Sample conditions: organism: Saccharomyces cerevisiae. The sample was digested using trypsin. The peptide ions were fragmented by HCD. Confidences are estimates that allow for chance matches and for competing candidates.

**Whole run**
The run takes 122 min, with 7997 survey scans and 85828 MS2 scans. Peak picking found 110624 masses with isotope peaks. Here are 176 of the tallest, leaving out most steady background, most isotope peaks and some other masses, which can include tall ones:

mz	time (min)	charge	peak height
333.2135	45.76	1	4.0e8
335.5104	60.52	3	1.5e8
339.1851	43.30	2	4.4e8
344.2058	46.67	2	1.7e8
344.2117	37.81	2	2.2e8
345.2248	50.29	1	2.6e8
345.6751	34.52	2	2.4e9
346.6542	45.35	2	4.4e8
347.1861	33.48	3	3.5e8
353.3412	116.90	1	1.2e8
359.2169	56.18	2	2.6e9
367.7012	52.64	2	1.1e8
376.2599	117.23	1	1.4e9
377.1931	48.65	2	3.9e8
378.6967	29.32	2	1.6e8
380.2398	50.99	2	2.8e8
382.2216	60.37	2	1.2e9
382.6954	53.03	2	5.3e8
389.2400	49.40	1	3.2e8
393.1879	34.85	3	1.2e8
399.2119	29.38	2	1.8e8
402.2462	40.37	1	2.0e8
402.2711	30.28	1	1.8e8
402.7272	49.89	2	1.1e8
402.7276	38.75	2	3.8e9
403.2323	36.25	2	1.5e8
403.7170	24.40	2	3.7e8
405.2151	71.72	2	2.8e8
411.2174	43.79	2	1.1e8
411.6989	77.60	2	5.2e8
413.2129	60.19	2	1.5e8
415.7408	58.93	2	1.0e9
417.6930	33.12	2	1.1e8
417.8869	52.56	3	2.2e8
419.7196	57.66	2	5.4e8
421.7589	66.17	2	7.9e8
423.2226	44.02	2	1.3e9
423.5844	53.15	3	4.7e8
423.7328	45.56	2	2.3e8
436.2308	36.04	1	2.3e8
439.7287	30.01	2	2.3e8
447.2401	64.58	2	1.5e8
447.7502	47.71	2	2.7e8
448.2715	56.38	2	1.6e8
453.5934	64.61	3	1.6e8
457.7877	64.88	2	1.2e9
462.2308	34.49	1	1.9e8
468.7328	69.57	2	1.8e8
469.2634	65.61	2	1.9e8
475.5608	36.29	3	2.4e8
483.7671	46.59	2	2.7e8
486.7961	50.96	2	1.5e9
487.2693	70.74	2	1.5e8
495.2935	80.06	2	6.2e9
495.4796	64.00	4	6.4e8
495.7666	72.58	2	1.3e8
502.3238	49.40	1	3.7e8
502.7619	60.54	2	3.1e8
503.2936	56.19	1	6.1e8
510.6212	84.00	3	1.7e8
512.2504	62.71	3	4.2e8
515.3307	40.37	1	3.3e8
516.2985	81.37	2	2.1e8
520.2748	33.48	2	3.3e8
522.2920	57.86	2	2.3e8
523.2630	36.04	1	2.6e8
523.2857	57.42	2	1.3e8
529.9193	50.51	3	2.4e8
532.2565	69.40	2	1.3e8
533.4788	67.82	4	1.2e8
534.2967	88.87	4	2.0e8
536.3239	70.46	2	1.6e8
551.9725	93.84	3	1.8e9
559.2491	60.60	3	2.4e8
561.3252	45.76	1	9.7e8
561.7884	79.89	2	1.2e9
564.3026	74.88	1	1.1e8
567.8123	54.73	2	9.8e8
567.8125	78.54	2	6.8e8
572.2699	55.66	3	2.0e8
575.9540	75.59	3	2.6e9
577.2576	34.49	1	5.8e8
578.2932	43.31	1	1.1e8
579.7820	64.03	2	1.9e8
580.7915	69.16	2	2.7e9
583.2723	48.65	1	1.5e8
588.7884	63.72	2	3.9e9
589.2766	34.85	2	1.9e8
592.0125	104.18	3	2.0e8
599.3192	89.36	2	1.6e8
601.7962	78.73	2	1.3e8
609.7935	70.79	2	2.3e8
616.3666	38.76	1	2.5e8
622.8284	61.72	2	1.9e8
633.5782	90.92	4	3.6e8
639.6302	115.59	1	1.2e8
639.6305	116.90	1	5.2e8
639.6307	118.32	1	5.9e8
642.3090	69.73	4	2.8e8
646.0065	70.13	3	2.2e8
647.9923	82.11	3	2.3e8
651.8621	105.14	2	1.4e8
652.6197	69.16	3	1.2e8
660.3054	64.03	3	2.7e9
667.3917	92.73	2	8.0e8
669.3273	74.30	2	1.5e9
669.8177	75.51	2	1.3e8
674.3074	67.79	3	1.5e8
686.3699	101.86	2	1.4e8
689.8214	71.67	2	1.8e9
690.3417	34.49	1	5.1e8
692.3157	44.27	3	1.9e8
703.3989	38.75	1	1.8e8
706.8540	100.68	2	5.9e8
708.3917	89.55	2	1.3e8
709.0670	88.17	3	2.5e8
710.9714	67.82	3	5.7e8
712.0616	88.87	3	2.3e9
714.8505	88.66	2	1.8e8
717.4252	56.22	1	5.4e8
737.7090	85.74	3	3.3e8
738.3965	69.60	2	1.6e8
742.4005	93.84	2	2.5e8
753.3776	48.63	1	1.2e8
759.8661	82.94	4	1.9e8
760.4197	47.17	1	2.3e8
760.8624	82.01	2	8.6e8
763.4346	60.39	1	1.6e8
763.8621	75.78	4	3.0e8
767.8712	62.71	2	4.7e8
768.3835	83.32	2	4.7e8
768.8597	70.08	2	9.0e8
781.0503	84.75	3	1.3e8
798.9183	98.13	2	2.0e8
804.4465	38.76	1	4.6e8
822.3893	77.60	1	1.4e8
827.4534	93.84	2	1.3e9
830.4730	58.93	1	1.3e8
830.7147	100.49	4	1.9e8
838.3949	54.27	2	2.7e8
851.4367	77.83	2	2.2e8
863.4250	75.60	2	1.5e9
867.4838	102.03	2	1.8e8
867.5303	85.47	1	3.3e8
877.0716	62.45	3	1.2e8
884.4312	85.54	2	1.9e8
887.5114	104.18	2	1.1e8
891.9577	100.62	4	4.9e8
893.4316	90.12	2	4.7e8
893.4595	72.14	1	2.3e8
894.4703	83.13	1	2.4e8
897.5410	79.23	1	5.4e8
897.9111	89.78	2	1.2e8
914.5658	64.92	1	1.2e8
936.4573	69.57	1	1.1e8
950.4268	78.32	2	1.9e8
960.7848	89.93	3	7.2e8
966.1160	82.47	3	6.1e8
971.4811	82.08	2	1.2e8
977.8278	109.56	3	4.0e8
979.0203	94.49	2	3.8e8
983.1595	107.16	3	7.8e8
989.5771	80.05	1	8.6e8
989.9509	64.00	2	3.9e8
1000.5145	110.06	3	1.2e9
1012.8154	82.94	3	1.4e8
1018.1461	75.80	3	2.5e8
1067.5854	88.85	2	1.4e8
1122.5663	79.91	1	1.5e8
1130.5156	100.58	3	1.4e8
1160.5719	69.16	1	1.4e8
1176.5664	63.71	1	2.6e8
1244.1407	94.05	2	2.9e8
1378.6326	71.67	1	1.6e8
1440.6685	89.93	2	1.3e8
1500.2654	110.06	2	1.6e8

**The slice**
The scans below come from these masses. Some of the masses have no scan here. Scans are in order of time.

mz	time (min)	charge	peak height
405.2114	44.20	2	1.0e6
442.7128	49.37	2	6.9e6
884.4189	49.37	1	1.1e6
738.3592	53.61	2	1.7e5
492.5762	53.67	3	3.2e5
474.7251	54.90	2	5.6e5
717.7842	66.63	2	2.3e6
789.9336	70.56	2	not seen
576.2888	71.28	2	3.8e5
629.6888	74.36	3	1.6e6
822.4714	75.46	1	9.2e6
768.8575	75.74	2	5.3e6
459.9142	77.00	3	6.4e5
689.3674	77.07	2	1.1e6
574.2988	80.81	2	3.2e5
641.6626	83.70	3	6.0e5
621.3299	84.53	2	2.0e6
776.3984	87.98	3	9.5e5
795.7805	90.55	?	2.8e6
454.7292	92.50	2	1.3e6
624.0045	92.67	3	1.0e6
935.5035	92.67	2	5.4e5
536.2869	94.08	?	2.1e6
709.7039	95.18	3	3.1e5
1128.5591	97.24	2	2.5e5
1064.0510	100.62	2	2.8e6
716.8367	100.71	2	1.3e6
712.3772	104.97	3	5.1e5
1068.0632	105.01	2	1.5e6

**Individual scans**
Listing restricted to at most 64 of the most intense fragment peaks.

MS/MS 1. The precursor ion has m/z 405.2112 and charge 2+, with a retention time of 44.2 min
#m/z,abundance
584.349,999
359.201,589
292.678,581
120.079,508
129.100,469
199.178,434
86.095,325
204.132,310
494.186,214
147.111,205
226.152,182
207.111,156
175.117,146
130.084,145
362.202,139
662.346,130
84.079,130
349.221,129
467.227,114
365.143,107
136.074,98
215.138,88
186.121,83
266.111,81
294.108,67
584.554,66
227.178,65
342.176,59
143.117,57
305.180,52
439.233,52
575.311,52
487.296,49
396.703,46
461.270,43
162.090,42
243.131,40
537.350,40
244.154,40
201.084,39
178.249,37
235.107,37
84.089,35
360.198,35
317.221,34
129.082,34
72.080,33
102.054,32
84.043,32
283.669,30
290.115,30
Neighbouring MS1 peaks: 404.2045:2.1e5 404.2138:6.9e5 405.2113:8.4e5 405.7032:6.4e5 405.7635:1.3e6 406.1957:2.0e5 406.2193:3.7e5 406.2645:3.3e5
Rank 1: FSNVGTGK - 99%
Labelled peaks: 72.080 -> V immonium, 84.079 -> K-17 immonium, 120.079 -> F immonium, 129.100 -> y(1)-18, 130.084 -> y(1)-17, 147.111 -> y(1), 186.121 -> y(2)-18, 204.132 -> y(2), 207.111 -> a(2), 235.107 -> b(2), 305.180 -> y(3), 362.202 -> y(4), 461.270 -> y(5), 575.311 -> y(6), 662.346 -> y(7)

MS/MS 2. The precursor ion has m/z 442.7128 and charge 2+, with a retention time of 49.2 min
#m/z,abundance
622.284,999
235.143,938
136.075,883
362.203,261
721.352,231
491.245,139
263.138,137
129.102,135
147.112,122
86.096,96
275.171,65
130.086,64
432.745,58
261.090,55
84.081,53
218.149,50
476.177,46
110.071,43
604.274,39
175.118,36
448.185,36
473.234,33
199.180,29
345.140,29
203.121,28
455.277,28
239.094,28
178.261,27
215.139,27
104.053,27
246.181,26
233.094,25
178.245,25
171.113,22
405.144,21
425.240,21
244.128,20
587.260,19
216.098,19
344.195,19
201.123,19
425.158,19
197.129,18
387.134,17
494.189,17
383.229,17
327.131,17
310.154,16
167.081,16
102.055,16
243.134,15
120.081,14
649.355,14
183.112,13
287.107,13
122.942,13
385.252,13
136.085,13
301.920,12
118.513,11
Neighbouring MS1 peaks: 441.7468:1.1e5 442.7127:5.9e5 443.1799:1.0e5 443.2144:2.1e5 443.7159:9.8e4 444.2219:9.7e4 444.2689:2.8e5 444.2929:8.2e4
Rank 1: YVMESGAK - 99%
Labelled peaks: 84.081 -> K-17 immonium, 102.055 -> E immonium, 104.053 -> M immonium, 129.102 -> y(1)-18, 130.086 -> y(1)-17, 136.075 -> Y immonium, 147.112 -> y(1), 201.123 -> y(2)-17, 216.098 -> int(SGA), 218.149 -> y(2), 233.094 -> int(ME-28), 235.143 -> a(2), 261.090 -> int(ME), 263.138 -> b(2), 275.171 -> y(3), 344.195 -> y(4)-18, 345.140 -> int(ESGA), 362.203 -> y(4), 405.144 -> int(MESG), 473.234 -> y(5)-18, 491.245 -> y(5), 604.274 -> y(6)-18, 622.284 -> y(6), 721.352 -> y(7)

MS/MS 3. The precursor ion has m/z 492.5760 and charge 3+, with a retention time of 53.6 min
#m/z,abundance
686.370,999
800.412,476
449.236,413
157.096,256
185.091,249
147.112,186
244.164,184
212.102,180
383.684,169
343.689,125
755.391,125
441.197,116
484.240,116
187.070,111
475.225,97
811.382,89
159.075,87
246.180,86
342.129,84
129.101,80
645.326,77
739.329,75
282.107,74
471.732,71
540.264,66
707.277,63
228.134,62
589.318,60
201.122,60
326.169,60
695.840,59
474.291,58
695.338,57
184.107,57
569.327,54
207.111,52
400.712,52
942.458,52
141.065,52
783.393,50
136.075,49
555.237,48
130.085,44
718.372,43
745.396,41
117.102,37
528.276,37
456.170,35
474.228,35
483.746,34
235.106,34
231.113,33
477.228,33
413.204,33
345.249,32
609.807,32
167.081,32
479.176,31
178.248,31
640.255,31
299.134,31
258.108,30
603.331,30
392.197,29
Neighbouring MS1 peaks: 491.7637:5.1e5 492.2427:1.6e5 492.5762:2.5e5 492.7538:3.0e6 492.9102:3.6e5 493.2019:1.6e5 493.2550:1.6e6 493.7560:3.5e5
Rank 1: GEAYISHDGGQTIK - 90%
Labelled peaks: 129.101 -> y(1)-18, 130.085 -> y(1)-17, 136.075 -> Y immonium, 147.112 -> y(1), 159.075 -> a(2), 187.070 -> b(2), 258.108 -> b(3), 471.732 -> y(9)^2, 528.276 -> y(10)^2, 609.807 -> y(11)^2, 645.326 -> y(12)^2, 718.372 -> y(7), 942.458 -> y(9)
Likely also present: SPNPDEVVK, charge 2, m/z 492.75; its peaks: 185.091 -> b(2), 246.180 -> y(2), 299.134 -> b(3), 345.249 -> y(3), 474.291 -> y(4), 589.318 -> y(5), 640.255 -> b(6), 686.370 -> y(6), 800.412 -> y(7)

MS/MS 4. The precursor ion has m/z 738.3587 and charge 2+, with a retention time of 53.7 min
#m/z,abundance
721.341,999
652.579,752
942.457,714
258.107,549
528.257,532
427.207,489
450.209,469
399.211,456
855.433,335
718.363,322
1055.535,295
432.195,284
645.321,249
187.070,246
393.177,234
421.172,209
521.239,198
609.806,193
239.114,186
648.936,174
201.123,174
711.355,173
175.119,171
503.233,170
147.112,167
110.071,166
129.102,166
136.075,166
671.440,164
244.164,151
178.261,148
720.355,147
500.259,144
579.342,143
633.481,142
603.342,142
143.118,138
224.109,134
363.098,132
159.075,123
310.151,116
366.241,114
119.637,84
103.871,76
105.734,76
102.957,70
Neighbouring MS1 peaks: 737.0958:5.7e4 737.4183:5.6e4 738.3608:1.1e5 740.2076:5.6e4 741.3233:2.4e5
Same neutral mass as scan 3, in a different charge state and at about the same time. Recurring here: scan 3's b(2), b(3), y(1), y(7), y(9), y(11)^2 and y(12)^2.
Rank 1: GEAYISHDGGQTIK - 99%
Labelled peaks: 110.071 -> H immonium, 129.102 -> y(1)-18, 136.075 -> Y immonium, 147.112 -> y(1), 159.075 -> a(2), 187.070 -> b(2), 258.107 -> b(3), 393.177 -> a(4), 421.172 -> b(4), 603.342 -> y(6), 609.806 -> y(11)^2, 645.321 -> y(12)^2, 718.363 -> y(7), 855.433 -> y(8), 942.457 -> y(9), 1055.535 -> y(10)

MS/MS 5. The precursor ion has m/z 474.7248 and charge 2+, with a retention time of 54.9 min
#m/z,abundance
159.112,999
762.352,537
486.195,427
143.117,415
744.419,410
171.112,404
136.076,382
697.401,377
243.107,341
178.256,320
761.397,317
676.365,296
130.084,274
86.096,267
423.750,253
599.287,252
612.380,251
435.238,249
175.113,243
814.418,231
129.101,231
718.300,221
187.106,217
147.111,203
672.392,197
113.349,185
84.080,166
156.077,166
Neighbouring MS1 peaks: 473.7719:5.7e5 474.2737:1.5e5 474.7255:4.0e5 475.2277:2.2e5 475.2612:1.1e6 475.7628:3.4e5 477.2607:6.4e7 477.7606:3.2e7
Rank 1: SVYIDQSH - 99%
Labelled peaks: 86.096 -> L/I immonium, 136.076 -> Y immonium, 156.077 -> y(1), 159.112 -> a(2), 187.106 -> b(2), 243.107 -> y(2), 486.195 -> y(4), 599.287 -> y(5), 762.352 -> y(6)

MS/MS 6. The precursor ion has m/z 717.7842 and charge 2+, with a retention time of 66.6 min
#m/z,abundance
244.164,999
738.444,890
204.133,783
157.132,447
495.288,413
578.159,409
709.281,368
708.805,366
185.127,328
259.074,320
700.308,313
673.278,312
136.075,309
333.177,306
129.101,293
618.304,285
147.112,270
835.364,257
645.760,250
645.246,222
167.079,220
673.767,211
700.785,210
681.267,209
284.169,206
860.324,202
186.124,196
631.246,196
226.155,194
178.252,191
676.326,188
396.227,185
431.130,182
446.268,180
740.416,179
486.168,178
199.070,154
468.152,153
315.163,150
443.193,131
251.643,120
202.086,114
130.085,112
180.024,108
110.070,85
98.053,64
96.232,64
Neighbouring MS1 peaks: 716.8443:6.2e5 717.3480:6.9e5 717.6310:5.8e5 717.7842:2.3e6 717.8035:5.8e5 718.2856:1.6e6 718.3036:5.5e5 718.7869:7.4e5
Rank 1: unknown

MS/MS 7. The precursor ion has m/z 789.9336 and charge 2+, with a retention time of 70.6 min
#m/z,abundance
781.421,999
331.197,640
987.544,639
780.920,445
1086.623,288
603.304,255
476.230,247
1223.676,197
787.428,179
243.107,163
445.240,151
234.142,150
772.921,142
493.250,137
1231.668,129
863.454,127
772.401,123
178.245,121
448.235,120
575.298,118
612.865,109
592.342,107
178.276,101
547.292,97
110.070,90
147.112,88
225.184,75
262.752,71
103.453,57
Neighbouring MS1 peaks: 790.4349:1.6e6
Rank 1: QNLHVSIAIASNPSK - 99%
Labelled peaks: 110.070 -> H immonium, 147.112 -> y(1), 234.142 -> y(2), 243.107 -> b(2), 331.197 -> y(3), 445.240 -> y(4), 476.230 -> b(4)-17, 493.250 -> b(4), 575.298 -> b(5)-17, 603.304 -> y(6), 780.920 -> precursor-18^2, 781.421 -> precursor-17^2, 787.428 -> y(8), 987.544 -> y(10), 1086.623 -> y(11), 1223.676 -> y(12)

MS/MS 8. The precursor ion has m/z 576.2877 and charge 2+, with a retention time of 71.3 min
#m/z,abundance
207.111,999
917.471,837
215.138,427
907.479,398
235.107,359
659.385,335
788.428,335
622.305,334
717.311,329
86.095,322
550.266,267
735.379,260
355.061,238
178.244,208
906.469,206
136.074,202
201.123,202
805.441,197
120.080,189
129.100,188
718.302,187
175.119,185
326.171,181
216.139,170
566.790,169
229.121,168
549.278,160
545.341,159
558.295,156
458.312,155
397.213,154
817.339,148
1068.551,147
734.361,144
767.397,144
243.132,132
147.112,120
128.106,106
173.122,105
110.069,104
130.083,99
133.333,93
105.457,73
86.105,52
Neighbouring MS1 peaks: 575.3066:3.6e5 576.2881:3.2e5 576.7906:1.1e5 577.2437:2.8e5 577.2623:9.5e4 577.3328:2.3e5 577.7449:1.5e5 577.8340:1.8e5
Rank 1: SFEENSGLIR - 99%
Labelled peaks: 86.095 -> L/I immonium, 120.080 -> F immonium, 175.119 -> y(1), 207.111 -> a(2), 235.107 -> b(2), 458.312 -> y(4), 545.341 -> y(5), 659.385 -> y(6), 788.428 -> y(7), 917.471 -> y(8)

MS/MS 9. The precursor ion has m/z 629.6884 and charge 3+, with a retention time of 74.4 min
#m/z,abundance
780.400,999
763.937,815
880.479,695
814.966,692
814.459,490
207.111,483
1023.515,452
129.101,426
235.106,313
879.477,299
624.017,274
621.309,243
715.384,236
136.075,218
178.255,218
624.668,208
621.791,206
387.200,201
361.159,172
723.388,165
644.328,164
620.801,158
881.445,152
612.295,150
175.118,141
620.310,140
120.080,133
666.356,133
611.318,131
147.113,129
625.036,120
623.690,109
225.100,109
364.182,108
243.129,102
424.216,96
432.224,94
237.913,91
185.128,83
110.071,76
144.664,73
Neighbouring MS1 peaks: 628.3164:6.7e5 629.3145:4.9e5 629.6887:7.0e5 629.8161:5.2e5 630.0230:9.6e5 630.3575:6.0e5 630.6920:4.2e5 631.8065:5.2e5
Rank 1: KMTPALNRPVLLENYK - 90%
Labelled peaks: 129.101 -> y(1)-18, 136.075 -> Y immonium, 147.113 -> y(1), 424.216 -> y(3), 623.690 -> precursor-18^3, 624.017 -> precursor-17^3, 763.937 -> y(13)^2, 814.459 -> y(14)^2, 814.966 -> y(14)^2+i

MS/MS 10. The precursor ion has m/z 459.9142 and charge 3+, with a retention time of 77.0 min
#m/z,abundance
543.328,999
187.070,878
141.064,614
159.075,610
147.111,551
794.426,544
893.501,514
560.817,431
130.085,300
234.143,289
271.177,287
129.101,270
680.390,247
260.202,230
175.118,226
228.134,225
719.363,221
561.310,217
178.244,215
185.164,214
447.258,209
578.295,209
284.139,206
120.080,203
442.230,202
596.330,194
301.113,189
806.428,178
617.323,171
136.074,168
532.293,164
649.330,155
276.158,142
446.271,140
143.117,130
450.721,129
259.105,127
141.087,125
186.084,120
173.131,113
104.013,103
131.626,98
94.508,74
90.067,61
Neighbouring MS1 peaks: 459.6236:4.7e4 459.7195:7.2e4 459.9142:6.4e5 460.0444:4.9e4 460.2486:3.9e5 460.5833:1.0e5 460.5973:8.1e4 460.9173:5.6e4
Rank 1: ADAGGLVNHPWLK - 99%
Labelled peaks: 129.101 -> y(1)-18, 130.085 -> y(1)-17, 147.111 -> y(1), 159.075 -> a(2), 187.070 -> b(2), 228.134 -> int(GGL), 260.202 -> y(2), 284.139 -> int(PW), 301.113 -> int(DAGG), 446.271 -> y(3), 447.258 -> y(7)^2, 543.328 -> y(4), 560.817 -> y(10)^2, 596.330 -> y(11)^2, 680.390 -> y(5), 794.426 -> y(6), 893.501 -> y(7)

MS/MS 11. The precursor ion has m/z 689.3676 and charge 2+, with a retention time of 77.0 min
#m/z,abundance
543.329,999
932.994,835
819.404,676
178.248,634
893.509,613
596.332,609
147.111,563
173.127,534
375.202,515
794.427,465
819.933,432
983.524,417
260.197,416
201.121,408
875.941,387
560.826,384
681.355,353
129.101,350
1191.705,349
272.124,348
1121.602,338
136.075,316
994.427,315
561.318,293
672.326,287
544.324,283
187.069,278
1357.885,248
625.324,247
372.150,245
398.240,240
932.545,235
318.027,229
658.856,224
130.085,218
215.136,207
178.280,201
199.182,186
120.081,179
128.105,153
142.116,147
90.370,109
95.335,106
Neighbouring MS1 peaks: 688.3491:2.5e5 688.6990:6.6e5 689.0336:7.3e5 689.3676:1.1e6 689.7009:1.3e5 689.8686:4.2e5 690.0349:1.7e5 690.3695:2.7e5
Same neutral mass as scan 10, in a different charge state and at about the same time. The peaks in common include scan 10's b(2), y(1), y(2), y(4), y(6), y(7), y(10)^2 and y(11)^2.
Rank 1: ADAGGLVNHPWLK - 99%
Labelled peaks: 129.101 -> y(1)-18, 130.085 -> y(1)-17, 147.111 -> y(1), 187.069 -> b(2), 260.197 -> y(2), 372.150 -> b(5), 543.329 -> y(4), 560.826 -> y(10)^2, 596.332 -> y(11)^2, 794.427 -> y(6), 893.509 -> y(7)

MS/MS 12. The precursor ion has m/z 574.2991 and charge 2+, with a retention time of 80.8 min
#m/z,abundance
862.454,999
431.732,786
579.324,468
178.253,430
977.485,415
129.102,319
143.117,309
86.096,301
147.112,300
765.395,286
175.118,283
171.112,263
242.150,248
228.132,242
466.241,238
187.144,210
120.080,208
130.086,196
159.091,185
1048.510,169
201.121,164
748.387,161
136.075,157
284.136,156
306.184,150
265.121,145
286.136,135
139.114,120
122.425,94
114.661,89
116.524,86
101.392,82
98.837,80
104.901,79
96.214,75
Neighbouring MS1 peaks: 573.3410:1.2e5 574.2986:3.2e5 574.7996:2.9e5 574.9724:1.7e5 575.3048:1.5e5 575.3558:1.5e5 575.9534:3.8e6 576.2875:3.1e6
Rank 1: VADPWIYQR - 99%
Labelled peaks: 86.096 -> L/I immonium, 136.075 -> Y immonium, 143.117 -> a(2), 159.091 -> W immonium, 171.112 -> b(2), 175.118 -> y(1), 284.136 -> int(PW), 286.136 -> b(3), 431.732 -> y(6)^2, 466.241 -> y(3), 579.324 -> y(4), 748.387 -> y(5)-17, 765.395 -> y(5), 862.454 -> y(6), 977.485 -> y(7), 1048.510 -> y(8)

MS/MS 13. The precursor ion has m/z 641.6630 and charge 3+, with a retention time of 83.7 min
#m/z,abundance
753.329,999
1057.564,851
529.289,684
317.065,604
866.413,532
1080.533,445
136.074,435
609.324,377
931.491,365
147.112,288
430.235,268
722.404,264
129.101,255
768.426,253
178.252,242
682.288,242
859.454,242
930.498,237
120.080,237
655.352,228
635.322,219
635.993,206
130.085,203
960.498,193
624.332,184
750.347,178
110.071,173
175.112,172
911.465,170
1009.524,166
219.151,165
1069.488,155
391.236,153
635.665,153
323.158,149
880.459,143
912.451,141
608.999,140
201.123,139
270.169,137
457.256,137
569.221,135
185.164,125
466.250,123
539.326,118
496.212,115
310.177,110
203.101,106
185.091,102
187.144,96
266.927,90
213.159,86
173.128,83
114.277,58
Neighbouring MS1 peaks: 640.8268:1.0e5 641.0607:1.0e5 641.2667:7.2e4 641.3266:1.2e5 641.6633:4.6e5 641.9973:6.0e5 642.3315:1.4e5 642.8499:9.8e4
Rank 1: S[Phospho]RSSAIAIPTHLYGLEK - 50%; or SRSS[Phospho]AIAIPTHLYGLEK - 25%; or SRS[Phospho]SAIAIPTHLYGLEK - 20%
Positional isomers that this scan does not fully resolve.
Labelled peaks for the first candidate: 110.071 -> H immonium, 129.101 -> y(1)-18, 130.085 -> y(1)-17, 136.074 -> Y immonium, 147.112 -> y(1), 430.235 -> y(7)^2, 529.289 -> y(9)^2, 608.999 -> precursor-98^3, 609.324 -> y(5), 635.665 -> precursor-18^3, 635.993 -> precursor-17^3, 655.352 -> b(7)-98, 682.288 -> b(6), 722.404 -> y(6), 753.329 -> b(7), 768.426 -> b(8)-98, 859.454 -> y(7), 866.413 -> b(8), 960.498 -> y(8), 1057.564 -> y(9)

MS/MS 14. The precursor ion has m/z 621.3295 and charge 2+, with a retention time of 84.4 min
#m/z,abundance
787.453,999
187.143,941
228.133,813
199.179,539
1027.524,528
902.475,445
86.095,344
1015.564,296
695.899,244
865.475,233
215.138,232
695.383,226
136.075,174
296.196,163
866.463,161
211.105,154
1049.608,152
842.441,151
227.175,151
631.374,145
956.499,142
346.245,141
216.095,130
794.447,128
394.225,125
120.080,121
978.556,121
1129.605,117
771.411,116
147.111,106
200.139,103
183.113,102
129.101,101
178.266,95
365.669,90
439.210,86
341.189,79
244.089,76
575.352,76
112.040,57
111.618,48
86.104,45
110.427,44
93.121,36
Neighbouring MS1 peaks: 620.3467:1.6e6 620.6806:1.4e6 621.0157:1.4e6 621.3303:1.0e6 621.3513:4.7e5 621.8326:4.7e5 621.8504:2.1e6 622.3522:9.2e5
Rank 1: TIANATQFFTK - 99%
Labelled peaks: 86.095 -> L/I immonium, 120.080 -> F immonium, 129.101 -> y(1)-18, 147.111 -> y(1), 187.143 -> a(2), 215.138 -> b(2), 771.411 -> y(6), 842.441 -> y(7), 956.499 -> y(8), 1027.524 -> y(9)

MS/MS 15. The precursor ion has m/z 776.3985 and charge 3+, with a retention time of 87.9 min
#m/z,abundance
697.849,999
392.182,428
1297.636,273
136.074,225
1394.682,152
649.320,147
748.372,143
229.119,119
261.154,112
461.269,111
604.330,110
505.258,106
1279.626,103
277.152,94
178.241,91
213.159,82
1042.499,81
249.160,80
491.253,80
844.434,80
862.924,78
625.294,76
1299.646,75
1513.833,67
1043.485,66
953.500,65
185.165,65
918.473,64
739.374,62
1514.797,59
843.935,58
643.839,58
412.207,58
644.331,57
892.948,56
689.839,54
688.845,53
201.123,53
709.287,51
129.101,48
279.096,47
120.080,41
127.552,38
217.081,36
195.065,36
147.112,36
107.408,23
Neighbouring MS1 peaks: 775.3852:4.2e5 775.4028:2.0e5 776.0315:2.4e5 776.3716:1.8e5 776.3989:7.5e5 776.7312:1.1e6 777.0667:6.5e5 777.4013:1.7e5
Rank 1: LDYLVIDTPPGTSDEHISINK - 99%
Labelled peaks: 129.101 -> y(1)-18, 136.074 -> Y immonium, 147.112 -> y(1), 185.165 -> int(LV-28), 201.123 -> a(2), 213.159 -> int(LV), 217.081 -> int(DT), 229.119 -> b(2), 249.160 -> int(YL-28), 261.154 -> y(2), 277.152 -> int(YL), 279.096 -> int(DY), 392.182 -> b(3), 461.269 -> y(4), 505.258 -> b(4), 604.330 -> b(5), 649.320 -> y(12)^2, 688.845 -> y(13)-18^2, 697.849 -> y(13)^2, 739.374 -> y(14)-18^2, 748.372 -> y(14)^2, 1042.499 -> y(9), 1279.626 -> y(12)-18, 1297.636 -> y(12), 1394.682 -> y(13)

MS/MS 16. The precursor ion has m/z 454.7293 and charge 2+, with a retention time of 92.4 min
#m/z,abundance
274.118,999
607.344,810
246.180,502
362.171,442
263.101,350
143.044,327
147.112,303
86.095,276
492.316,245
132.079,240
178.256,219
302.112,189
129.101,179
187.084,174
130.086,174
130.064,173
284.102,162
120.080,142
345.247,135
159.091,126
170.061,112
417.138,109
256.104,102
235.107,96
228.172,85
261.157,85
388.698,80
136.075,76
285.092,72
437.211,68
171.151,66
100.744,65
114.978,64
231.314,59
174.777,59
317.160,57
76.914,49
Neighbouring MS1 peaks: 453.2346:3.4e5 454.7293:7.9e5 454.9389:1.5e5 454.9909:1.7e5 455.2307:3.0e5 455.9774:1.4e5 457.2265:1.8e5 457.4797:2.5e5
Rank 1: DWDFVVK - 99%
Labelled peaks: 120.080 -> F immonium, 129.101 -> y(1)-18, 130.086 -> y(1)-17, 147.112 -> y(1), 159.091 -> W immonium, 235.107 -> int(DF-28), 246.180 -> y(2), 263.101 -> int(DF), 274.118 -> a(2), 284.102 -> b(2)-18, 302.112 -> b(2), 345.247 -> y(3), 362.171 -> int(DFV), 388.698 -> y(6)-17^2, 417.138 -> b(3), 492.316 -> y(4), 607.344 -> y(5)

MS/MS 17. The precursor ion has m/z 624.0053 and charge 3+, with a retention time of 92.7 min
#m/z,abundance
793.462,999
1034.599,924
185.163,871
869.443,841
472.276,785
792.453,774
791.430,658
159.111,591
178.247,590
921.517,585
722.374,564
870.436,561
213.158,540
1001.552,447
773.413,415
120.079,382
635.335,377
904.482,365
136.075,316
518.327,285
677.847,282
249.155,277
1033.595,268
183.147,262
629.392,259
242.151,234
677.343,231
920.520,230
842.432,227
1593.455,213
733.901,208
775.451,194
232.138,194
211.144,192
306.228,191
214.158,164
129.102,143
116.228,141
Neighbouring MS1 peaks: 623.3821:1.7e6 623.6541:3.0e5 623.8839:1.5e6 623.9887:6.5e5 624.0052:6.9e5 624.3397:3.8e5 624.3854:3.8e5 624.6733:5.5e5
Rank 1: KLYLEGSPIFSYPVEK - 90%
Labelled peaks: 120.079 -> F immonium, 129.102 -> y(1)-18, 136.075 -> Y immonium, 472.276 -> y(4), 518.327 -> b(4), 635.335 -> y(5), 722.374 -> y(6), 773.413 -> b(7)-18, 791.430 -> b(7), 869.443 -> y(7), 1001.552 -> b(9)

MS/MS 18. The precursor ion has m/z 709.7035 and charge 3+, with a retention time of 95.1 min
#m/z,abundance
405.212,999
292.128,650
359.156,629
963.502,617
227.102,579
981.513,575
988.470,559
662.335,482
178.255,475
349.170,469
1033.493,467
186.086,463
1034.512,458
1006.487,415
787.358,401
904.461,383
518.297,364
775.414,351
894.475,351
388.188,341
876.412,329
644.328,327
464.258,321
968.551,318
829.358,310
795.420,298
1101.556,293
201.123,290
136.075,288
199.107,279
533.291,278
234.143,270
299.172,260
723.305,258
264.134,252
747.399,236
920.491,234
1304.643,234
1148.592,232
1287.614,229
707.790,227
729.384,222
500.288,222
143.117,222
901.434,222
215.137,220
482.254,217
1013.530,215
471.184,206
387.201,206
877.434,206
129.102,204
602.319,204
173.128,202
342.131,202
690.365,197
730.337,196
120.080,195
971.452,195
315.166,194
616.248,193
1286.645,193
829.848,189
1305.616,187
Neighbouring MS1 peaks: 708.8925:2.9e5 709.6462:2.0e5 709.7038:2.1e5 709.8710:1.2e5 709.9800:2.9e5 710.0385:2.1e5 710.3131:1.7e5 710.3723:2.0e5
Rank 1: AAIAHPSFVSIEEIEAIDSK - 99%
Labelled peaks: 120.080 -> F immonium, 129.102 -> y(1)-18, 234.143 -> y(2), 349.170 -> y(3), 464.258 -> b(5), 482.254 -> b(10)-18^2, 533.291 -> y(5), 644.328 -> y(6)-18, 662.335 -> y(6), 775.414 -> y(7), 795.420 -> b(8), 894.475 -> b(9), 904.461 -> y(8), 963.502 -> b(10)-18, 981.513 -> b(10), 1033.493 -> y(9)

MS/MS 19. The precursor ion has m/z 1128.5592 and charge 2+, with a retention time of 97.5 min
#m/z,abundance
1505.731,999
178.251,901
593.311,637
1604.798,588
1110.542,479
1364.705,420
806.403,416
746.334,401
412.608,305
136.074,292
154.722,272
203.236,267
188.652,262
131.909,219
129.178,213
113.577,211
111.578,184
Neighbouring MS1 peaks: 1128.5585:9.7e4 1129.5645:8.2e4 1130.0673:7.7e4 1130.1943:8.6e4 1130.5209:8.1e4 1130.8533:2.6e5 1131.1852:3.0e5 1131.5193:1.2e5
Rank 1: FPGTTFVGSVNNIDNVPSSFR at M+1 - 60%
Labelled peaks: 593.311 -> y(5), 806.403 -> y(7), 1505.731 -> y(14), 1604.798 -> y(15)

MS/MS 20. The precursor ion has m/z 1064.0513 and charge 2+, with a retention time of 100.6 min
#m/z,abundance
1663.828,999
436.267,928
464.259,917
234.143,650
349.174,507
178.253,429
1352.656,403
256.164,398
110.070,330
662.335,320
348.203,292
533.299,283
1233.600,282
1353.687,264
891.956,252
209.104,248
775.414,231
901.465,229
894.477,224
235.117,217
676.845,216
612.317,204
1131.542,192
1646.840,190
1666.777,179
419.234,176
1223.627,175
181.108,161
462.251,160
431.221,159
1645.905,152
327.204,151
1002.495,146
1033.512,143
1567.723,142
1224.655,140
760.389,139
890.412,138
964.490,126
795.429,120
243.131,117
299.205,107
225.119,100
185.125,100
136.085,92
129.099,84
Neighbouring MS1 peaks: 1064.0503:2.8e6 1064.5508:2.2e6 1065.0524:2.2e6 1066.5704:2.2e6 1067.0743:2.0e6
The same neutral mass as scan 18, at another charge, but 6 min later. Shared peaks include scan 18's b(8), b(9), y(2), y(3), y(5), y(6), y(7) and y(9).
Rank 1: AAIAHPSFVSIEEIEAIDSK - 99%
Labelled peaks: 110.070 -> H immonium, 181.108 -> int(AH-28), 209.104 -> int(AH), 234.143 -> y(2), 235.117 -> int(HP), 243.131 -> int(IE), 256.164 -> b(3), 299.205 -> a(4), 327.204 -> b(4), 349.174 -> y(3), 419.234 -> int(IAHP), 436.267 -> a(5), 462.251 -> y(4), 464.259 -> b(5), 533.299 -> y(5), 612.317 -> b(12)^2, 662.335 -> y(6), 676.845 -> b(13)^2, 775.414 -> y(7), 795.429 -> b(8), 891.956 -> y(16)-18^2, 894.477 -> b(9), 1033.512 -> y(9), 1223.627 -> b(12), 1233.600 -> y(11), 1352.656 -> b(13), 1646.840 -> y(15)-17, 1663.828 -> y(15)

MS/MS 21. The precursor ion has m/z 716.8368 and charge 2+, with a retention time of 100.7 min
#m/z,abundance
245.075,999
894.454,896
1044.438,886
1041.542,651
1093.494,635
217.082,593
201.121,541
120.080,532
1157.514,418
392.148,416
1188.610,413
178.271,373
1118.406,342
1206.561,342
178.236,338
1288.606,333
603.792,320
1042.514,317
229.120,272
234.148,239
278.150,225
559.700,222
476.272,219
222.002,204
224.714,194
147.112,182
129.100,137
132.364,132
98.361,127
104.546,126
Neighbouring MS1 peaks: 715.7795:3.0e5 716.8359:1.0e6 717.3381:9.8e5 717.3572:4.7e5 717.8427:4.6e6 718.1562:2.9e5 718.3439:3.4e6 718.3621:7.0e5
Rank 1: DEFFTSMVLESK - 99%
Labelled peaks: 120.080 -> F immonium, 147.112 -> y(1), 217.082 -> a(2), 234.148 -> y(2), 245.075 -> b(2), 392.148 -> b(3), 476.272 -> y(4), 894.454 -> y(8), 1041.542 -> y(9), 1188.610 -> y(10)

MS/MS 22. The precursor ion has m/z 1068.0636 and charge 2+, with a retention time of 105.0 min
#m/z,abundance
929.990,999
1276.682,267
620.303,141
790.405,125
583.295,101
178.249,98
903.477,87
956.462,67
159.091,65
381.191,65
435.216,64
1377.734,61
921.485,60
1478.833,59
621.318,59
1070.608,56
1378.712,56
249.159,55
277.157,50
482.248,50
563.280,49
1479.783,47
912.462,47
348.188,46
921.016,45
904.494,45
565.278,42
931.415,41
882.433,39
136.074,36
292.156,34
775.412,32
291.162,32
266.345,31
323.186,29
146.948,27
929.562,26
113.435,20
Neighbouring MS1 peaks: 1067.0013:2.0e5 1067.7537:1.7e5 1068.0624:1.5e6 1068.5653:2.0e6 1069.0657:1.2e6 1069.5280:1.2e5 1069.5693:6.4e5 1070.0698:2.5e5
Rank 1: YIPPWTTPYIIGIGGASGSGK - 99%
Labelled peaks: 136.074 -> Y immonium, 159.091 -> W immonium, 249.159 -> a(2), 277.157 -> b(2), 291.162 -> y(3), 348.188 -> y(4), 381.191 -> int(PPW), 435.216 -> y(5), 563.280 -> y(7), 620.303 -> y(8), 790.405 -> y(10), 903.477 -> y(11), 921.485 -> y(19)-17^2, 929.990 -> y(19)^2, 1276.682 -> y(14), 1377.734 -> y(15)

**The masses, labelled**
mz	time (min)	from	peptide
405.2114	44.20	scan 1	FSNVGTGK
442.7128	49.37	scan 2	YVMESGAK
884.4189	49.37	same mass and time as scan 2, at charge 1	YVMESGAK
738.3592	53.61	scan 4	GEAYISHDGGQTIK
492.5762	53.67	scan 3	GEAYISHDGGQTIK
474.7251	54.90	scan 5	SVYIDQSH
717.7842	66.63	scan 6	unassigned
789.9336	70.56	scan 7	QNLHVSIAIASNPSK
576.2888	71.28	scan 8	SFEENSGLIR
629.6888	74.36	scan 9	KMTPALNRPVLLENYK
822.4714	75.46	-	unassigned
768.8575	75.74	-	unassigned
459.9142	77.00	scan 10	ADAGGLVNHPWLK
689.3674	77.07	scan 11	ADAGGLVNHPWLK
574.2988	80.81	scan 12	VADPWIYQR
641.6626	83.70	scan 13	S[Phospho]RSSAIAIPTHLYGLEK (site uncertain)
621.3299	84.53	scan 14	TIANATQFFTK
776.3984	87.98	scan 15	LDYLVIDTPPGTSDEHISINK
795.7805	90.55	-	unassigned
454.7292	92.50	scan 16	DWDFVVK
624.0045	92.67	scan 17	KLYLEGSPIFSYPVEK
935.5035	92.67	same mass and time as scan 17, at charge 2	KLYLEGSPIFSYPVEK
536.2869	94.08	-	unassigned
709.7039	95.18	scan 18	AAIAHPSFVSIEEIEAIDSK
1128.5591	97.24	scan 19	FPGTTFVGSVNNIDNVPSSFR at M+1 (uncertain)
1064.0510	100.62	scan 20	AAIAHPSFVSIEEIEAIDSK
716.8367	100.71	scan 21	DEFFTSMVLESK
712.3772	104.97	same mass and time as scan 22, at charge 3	YIPPWTTPYIIGIGGASGSGK
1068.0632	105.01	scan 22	YIPPWTTPYIIGIGGASGSGK